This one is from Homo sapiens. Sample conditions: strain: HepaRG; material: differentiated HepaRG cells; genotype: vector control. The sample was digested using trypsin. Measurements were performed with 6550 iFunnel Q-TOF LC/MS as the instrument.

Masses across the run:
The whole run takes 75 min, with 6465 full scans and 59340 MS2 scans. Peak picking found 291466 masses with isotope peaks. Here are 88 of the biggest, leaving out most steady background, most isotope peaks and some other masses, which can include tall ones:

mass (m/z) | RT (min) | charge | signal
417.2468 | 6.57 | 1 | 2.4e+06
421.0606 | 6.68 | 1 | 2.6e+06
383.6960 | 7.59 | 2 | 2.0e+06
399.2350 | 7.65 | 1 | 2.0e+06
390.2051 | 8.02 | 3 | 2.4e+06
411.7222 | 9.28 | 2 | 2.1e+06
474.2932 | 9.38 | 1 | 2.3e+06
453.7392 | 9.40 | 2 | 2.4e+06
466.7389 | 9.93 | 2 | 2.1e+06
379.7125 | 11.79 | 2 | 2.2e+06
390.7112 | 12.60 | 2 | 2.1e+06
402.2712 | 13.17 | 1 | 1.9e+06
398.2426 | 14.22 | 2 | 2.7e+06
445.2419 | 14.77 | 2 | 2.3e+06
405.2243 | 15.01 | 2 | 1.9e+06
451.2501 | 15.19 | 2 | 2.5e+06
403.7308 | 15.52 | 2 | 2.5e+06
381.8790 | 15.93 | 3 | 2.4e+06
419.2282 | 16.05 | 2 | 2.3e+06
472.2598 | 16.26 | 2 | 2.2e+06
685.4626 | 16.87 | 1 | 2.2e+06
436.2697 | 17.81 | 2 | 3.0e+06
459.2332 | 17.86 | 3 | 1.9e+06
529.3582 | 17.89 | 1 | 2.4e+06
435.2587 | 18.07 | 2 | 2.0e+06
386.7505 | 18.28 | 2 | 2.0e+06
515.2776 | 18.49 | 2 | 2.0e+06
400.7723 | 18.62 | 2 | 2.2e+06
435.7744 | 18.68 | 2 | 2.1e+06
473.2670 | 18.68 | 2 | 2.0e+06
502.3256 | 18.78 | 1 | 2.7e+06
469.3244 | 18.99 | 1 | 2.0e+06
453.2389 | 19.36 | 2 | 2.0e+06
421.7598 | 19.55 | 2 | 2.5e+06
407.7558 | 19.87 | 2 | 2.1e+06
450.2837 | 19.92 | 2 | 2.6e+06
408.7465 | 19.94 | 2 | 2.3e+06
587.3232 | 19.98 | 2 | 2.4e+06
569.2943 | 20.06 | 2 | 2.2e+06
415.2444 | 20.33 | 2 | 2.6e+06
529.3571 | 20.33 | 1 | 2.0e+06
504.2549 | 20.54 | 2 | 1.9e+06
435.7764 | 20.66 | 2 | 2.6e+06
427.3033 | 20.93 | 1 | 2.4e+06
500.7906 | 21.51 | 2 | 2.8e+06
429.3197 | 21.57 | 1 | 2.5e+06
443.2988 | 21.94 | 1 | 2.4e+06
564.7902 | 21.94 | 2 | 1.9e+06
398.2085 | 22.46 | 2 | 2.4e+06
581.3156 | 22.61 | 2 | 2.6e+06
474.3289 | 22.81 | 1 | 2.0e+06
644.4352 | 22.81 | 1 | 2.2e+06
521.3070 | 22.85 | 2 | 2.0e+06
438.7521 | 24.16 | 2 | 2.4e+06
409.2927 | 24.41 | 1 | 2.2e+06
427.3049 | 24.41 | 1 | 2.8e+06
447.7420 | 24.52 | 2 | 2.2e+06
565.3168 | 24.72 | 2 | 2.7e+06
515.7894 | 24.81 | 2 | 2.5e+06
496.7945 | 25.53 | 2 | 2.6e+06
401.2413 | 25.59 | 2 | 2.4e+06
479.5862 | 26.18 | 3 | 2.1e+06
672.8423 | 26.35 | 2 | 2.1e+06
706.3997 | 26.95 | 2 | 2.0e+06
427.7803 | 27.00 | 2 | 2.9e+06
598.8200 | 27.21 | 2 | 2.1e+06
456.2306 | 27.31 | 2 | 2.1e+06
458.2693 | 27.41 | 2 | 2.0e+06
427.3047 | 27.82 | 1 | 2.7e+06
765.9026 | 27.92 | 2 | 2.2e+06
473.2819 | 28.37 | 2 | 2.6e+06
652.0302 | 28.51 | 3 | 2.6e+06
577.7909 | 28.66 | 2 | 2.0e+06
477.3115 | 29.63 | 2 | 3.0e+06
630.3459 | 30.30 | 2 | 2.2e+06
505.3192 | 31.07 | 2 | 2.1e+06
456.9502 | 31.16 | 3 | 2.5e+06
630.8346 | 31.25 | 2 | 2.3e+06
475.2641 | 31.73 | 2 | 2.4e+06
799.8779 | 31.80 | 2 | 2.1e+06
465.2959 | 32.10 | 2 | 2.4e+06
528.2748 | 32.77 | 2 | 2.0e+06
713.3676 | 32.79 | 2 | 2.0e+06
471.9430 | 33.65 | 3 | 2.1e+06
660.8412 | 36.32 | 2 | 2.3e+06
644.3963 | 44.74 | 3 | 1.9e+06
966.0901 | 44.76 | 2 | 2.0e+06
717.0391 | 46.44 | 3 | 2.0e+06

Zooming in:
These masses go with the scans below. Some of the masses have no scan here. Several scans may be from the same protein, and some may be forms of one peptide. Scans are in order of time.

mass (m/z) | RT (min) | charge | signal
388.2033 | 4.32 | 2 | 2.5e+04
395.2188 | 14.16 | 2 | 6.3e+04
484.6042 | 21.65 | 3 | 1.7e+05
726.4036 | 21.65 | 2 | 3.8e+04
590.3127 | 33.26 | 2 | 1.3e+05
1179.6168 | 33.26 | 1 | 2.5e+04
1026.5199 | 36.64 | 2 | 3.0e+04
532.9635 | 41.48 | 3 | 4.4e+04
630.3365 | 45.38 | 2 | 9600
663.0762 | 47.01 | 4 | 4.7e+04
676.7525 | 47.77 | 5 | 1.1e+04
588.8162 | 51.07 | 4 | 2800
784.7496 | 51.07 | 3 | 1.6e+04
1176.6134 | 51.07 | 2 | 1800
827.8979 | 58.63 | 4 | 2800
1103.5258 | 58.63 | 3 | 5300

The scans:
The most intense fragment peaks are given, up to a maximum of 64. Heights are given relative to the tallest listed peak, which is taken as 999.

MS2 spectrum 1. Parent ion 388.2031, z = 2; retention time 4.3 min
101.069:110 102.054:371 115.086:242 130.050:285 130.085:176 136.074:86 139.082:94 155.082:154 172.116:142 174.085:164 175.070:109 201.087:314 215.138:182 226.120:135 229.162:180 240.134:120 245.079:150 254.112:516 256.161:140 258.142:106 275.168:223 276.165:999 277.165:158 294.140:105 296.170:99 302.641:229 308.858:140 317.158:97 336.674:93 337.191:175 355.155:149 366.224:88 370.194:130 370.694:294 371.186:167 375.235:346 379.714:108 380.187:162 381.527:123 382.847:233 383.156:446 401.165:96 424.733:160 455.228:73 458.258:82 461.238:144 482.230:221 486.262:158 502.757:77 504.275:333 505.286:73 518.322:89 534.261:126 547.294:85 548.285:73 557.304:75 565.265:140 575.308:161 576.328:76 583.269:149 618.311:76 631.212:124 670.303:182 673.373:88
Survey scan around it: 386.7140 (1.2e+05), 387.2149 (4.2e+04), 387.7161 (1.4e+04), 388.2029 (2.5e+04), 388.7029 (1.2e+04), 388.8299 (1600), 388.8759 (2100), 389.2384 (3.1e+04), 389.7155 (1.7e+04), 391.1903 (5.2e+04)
Matches:
- EAAEVTR (fairly confident)
Fragment ions: 276.165 is y_2; 375.235 is y_3; 504.275 is y_4; 575.308 is y_5; 201.087 is b_2; 401.165 is b_4; 486.262 is y_4-H2O; 557.304 is y_5-H2O; 254.112 is b_3-H2O; 383.156 is b_4-H2O; 583.269 is b_6-H2O; 102.054 is a_1

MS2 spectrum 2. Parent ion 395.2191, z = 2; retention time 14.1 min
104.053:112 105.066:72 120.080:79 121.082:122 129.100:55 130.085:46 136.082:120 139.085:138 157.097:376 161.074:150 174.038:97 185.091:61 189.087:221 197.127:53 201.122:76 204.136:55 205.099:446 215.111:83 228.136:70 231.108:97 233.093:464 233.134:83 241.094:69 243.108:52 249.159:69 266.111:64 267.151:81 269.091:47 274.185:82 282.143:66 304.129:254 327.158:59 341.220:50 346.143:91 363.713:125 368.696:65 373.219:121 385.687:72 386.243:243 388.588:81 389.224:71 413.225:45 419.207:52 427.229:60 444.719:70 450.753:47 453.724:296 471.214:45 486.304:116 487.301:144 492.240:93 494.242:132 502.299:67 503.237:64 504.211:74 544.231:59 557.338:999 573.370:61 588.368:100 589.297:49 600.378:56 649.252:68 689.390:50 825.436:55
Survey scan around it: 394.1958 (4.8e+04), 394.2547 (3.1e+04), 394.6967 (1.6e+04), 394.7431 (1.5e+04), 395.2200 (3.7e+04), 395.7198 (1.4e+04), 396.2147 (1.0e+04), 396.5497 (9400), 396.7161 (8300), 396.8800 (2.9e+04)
Matches:
- TMAITPR (fairly confident)
Fragment ions: 373.219 is y_3; 486.304 is y_4; 557.338 is y_5; 233.093 is b_2; 304.129 is b_3; 205.099 is a_2; 104.053 is immonium M

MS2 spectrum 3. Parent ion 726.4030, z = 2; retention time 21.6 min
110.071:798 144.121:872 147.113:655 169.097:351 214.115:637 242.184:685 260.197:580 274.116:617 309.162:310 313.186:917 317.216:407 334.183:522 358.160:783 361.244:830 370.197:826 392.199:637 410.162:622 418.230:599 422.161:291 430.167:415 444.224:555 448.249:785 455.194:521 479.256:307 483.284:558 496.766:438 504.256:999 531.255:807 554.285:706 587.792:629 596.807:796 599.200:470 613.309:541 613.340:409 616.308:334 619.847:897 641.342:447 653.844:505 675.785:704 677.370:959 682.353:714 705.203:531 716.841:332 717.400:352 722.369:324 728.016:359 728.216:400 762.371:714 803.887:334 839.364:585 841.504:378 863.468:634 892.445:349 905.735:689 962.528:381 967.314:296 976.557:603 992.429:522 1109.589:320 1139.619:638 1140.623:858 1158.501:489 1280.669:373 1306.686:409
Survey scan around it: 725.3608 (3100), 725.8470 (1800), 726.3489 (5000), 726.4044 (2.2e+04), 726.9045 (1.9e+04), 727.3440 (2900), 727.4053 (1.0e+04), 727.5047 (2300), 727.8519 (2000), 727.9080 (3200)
Matches:
- VNVYHHLVETLK (confident)
Fragment ions: 147.113 is y_1; 260.197 is y_2; 361.244 is y_3; 976.557 is y_8; 1139.619 is y_9; 619.847 is y_10++; 214.115 is b_2; 313.186 is b_3; 613.309 is b_5; 962.528 is b_8; 596.807 is b_10++; 242.184 is y_2-H2O; 717.400 is precursor-H2O++; 110.071 is immonium H; 1140.623 is y_9 isotope

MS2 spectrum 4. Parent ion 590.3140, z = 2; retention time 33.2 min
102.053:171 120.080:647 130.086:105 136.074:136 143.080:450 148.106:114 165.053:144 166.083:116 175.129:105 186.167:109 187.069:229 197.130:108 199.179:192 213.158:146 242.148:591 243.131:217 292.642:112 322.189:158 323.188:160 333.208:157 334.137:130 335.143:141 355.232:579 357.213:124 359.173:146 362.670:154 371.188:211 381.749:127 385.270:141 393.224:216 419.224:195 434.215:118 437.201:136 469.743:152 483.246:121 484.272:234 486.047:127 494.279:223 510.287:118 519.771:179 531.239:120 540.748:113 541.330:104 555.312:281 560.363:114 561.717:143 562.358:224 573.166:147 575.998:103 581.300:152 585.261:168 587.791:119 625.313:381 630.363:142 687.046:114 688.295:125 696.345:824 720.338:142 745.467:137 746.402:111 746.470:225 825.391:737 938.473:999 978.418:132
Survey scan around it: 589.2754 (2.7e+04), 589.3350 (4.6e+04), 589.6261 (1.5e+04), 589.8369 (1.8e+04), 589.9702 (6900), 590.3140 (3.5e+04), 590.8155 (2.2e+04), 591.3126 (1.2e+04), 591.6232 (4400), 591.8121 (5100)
Matches:
- AAVLEAMTAFR (confident)
Fragment ions: 322.189 is y_2; 393.224 is y_3; 494.279 is y_4; 625.313 is y_5; 696.345 is y_6; 825.391 is y_7; 938.473 is y_8; 469.743 is y_8++; 143.080 is b_2; 242.148 is b_3; 355.232 is b_4; 484.272 is b_5; 555.312 is b_6; 581.300 is precursor-H2O++; 213.158 is internal-VL; 243.131 is internal-LE; 102.053 is immonium E; 120.080 is immonium F

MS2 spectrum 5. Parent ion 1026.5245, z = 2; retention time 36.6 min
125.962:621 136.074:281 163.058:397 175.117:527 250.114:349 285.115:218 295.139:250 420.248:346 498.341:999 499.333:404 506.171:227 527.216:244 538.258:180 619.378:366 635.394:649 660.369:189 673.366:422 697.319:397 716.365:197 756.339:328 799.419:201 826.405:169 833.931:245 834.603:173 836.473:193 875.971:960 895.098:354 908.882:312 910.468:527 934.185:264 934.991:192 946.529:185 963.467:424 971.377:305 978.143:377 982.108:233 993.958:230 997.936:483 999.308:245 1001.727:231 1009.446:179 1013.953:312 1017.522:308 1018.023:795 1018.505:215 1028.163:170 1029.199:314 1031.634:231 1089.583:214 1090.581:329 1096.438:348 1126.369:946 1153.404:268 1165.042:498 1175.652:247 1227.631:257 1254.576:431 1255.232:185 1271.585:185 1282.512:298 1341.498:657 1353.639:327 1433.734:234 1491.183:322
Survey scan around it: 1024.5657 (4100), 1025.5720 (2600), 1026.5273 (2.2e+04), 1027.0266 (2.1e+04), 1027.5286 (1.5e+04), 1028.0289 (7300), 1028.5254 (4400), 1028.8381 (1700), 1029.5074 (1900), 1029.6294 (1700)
Matches:
- [+42.0106]-MQPQSVLHSGYFHPLLR (fairly confident)
Fragment ions: 175.117 is y_1; 498.341 is y_4; 635.394 is y_5; 1089.583 is y_9; 875.971 is y_15++; 527.216 is b_4; 826.405 is b_7; 963.467 is b_8; 1017.522 is precursor-H2O++; 1018.023 is precursor-NH3++; 136.074 is immonium Y

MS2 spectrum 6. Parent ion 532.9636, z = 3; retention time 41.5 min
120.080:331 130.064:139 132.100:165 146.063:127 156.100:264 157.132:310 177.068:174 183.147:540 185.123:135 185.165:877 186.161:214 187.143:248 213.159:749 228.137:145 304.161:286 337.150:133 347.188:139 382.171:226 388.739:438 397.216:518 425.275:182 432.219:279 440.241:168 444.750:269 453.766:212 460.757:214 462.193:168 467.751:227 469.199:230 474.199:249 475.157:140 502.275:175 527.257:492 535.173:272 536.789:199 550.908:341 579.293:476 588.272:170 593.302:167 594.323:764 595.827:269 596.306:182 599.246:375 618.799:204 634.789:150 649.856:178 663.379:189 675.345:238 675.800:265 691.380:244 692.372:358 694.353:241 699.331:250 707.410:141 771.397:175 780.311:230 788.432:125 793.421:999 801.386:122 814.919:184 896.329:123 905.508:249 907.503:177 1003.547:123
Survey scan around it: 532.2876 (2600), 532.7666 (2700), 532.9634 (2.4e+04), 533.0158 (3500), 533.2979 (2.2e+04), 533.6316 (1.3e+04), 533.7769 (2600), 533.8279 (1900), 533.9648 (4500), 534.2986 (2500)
Matches:
- LVINGN[-17.0265]PITIFQER (doubtful)
- LVIN[-17.0265]GNPITIFQER (doubtful)
Positional isomers that this scan does not fully resolve.
Fragment ions (first sequence): 304.161 is y_2; 432.219 is y_3; 579.293 is y_4; 692.372 is y_5; 793.421 is y_6; 397.216 is y_6++; 1003.547 is y_8; 502.275 is y_8++; 213.159 is b_2; 594.323 is b_6; 691.380 is b_7; 905.508 is b_9; 675.345 is y_5-NH3; 444.750 is y_7-H2O++; 185.165 is a_2; 663.379 is a_7; 382.171 is internal-INGN[-17.0265]; 425.275 is internal-PITI; 120.080 is immonium F

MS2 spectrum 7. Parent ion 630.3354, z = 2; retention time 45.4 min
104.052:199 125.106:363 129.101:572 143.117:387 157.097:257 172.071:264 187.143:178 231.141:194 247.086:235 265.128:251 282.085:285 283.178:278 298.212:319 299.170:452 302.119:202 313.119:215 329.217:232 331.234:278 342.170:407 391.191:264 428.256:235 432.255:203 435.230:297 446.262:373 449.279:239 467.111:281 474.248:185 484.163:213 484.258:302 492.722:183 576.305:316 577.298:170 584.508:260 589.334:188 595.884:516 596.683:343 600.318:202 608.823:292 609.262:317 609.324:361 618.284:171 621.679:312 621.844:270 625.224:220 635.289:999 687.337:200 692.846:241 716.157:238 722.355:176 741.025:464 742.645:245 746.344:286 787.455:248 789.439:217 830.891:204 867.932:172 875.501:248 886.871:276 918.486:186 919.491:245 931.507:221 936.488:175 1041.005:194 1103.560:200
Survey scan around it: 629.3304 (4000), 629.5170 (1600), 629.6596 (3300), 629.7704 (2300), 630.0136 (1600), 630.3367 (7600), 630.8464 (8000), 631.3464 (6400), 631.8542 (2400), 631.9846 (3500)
Matches:
- [+43.0058]-LGQMLVEDIAK (tentative)
Fragment ions: 331.234 is y_3; 446.262 is y_4; 787.455 is y_7; 918.486 is y_8; 1103.560 is y_10; 157.097 is b_1; 428.256 is y_4-H2O; 129.101 is a_1; 104.052 is immonium M

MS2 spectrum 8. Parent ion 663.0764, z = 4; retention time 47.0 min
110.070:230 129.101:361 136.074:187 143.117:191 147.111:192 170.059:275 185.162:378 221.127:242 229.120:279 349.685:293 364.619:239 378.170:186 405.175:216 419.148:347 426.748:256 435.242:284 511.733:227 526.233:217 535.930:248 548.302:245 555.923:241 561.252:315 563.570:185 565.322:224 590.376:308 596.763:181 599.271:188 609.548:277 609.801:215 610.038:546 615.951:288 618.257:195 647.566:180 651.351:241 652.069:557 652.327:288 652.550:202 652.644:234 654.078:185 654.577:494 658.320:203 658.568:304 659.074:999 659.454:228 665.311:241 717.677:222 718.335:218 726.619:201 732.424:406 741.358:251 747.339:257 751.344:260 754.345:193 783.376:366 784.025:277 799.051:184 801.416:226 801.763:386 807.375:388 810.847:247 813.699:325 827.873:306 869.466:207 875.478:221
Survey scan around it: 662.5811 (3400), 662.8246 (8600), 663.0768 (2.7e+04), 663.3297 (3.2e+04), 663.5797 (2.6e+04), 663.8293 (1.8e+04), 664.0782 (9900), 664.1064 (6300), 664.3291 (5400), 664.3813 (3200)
Matches:
- VIHDNFGIVEGLM[+15.9949]TTVHAITATQK with a calcium ion in place of two protons (+37.947 Da); the site is not settled (tentative)
Fragment ions: 147.111 is y_1; 548.302 is y_5; 732.424 is y_7; 435.242 is y_8++; 610.038 is y_22++++; 783.376 is b_7; 129.101 is y_1-H2O; 185.162 is a_2; 658.568 is precursor-H2O++++; 110.070 is immonium H

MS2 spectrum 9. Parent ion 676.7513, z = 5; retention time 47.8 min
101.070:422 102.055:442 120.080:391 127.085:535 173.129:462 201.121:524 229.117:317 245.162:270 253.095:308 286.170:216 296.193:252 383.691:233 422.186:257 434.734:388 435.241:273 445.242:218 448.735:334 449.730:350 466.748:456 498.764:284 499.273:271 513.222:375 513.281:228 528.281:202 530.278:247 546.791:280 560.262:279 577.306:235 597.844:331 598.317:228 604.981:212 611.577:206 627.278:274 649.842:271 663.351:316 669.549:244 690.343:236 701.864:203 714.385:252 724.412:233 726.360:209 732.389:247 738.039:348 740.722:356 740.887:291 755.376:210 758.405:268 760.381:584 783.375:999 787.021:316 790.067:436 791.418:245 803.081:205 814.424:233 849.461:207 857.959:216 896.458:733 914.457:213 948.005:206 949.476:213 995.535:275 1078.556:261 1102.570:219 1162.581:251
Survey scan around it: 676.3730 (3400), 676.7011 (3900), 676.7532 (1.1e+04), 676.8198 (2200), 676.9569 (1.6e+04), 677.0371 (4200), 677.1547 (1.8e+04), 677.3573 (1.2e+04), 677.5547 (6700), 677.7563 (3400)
Matches:
- VIHDNFGIVEGLMTTVHAITATQK[+43.0058]TVDGPSGK (doubtful)
Fragment ions: 445.242 is y_5; 560.262 is y_6; 760.381 is y_8; 530.278 is y_10++; 726.360 is b_6; 783.375 is b_7; 896.458 is b_8; 448.735 is b_8++; 995.535 is b_9; 814.424 is b_15++; 740.722 is b_21+++; 1078.556 is b_31+++; 914.457 is y_9-NH3; 714.385 is y_14-H2O++; 755.376 is b_14-NH3++; 101.070 is immonium Q; 102.055 is immonium E; 120.080 is immonium F

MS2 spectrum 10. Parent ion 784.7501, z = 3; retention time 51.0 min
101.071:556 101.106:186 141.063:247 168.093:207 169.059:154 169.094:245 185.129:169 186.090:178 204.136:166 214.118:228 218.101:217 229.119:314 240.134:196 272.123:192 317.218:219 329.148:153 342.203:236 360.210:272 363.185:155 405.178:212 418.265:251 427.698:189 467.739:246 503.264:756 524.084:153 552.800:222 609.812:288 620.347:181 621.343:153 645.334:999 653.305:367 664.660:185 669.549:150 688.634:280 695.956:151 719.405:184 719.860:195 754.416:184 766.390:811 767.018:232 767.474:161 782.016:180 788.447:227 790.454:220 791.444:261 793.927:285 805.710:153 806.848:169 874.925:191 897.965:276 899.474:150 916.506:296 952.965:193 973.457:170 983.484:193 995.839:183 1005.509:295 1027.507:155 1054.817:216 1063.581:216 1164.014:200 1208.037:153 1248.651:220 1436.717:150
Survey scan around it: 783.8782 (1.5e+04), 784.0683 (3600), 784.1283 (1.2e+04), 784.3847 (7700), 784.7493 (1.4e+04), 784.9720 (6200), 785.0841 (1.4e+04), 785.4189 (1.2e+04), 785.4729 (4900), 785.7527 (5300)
Matches:
- HLVMGDIPAAVNAFQEAASLLGK (confident)
Fragment ions: 204.136 is y_2; 317.218 is y_3; 788.447 is y_8; 916.506 is y_9; 1063.581 is y_10; 1248.651 is y_12; 793.927 is y_16++; 653.305 is b_6; 766.390 is b_7; 467.739 is b_9++; 1005.509 is b_10; 503.264 is b_10++; 552.800 is b_11++; 609.812 is b_12++; 645.334 is b_13++; 1436.717 is b_14; 899.474 is y_9-NH3; 952.965 is b_19-H2O++; 240.134 is internal-PAA; 272.123 is internal-EAA; 405.178 is internal-FQE; 101.071 is immonium Q; 101.106 is immonium K

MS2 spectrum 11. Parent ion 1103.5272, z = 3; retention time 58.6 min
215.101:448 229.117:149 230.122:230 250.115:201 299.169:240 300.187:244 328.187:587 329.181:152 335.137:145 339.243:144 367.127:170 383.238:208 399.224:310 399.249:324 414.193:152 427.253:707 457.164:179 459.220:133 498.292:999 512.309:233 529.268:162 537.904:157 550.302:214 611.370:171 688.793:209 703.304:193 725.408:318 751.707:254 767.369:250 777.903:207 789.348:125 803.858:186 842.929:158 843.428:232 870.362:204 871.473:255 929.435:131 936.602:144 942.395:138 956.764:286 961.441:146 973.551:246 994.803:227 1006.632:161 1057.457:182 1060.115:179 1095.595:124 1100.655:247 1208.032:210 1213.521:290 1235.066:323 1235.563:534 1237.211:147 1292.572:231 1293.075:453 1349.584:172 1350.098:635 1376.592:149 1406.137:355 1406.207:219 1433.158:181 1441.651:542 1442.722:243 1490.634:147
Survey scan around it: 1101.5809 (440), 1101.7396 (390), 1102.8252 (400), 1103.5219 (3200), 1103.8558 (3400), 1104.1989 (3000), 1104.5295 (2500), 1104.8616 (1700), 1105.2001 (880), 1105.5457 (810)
Matches:
- VDIVAINDPFIDLNYMVYMFQYDSTHGK (fairly confident)
Fragment ions: 529.268 is y_5; 1213.521 is y_10; 1376.592 is y_11; 688.793 is y_11++; 803.858 is y_13++; 942.395 is y_15++; 1235.066 is y_20++; 1292.572 is y_21++; 1349.584 is y_22++; 1406.137 is y_23++; 1441.651 is y_24++; 215.101 is b_2; 328.187 is b_3; 427.253 is b_4; 498.292 is b_5; 611.370 is b_6; 725.408 is b_7; 789.348 is y_7-H2O; 1433.158 is y_24-NH3++; 300.187 is a_3; 229.117 is internal-DI; 299.169 is internal-AIN; 399.224 is internal-DIVA; 414.193 is internal-AIND; 1235.563 is y_20++ isotope; 1293.075 is y_21++ isotope

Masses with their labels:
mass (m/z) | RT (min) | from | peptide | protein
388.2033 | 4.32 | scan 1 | EAAEVTR | DYNC1H1
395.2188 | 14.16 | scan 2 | TMAITPR | DYNC1H1
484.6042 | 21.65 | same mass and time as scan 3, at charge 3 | VNVYHHLVETLK | GGT5
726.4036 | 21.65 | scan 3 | VNVYHHLVETLK | GGT5
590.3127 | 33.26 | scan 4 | AAVLEAMTAFR | ALAD
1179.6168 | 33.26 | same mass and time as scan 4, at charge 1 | AAVLEAMTAFR | ALAD
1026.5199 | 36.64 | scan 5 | [+42.0106]-MQPQSVLHSGYFHPLLR | ALAD
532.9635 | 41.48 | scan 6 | LVINGN[-17.0265]PITIFQER (only a guess) | GAPDH, if the peptide is right
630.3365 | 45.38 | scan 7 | [+43.0058]-LGQMLVEDIAK (only a guess) | GGT5, if the peptide is right
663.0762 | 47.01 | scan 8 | VIHDNFGIVEGLM[+15.9949]TTVHAITATQK and a calcium ion in place of two protons (+37.947 Da), position not fixed by the fragments (only a guess) | GAPDH, if the peptide is right
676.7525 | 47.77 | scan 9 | VIHDNFGIVEGLMTTVHAITATQK[+43.0058]TVDGPSGK (only a guess) | GAPDH, if the peptide is right
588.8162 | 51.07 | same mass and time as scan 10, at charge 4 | HLVMGDIPAAVNAFQEAASLLGK | NASP
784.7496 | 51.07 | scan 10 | HLVMGDIPAAVNAFQEAASLLGK | NASP
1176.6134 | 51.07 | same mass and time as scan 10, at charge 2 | HLVMGDIPAAVNAFQEAASLLGK | NASP
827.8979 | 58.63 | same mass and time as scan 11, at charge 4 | VDIVAINDPFIDLNYMVYMFQYDSTHGK | GAPDH
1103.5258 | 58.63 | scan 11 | VDIVAINDPFIDLNYMVYMFQYDSTHGK | GAPDH

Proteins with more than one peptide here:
- Scans 1 and 2: 2 peptides of Cytoplasmic dynein 1 heavy chain 1 (DYNC1H1, Q14204). These scans cover residues 3168-3174 and 3776-3782 of its 4646 residues.
- Scans 4 and 5: 2 peptides of Delta-aminolevulinic acid dehydratase (ALAD, P13716). These scans cover residues 1-17 and 298-308 of its 330 residues.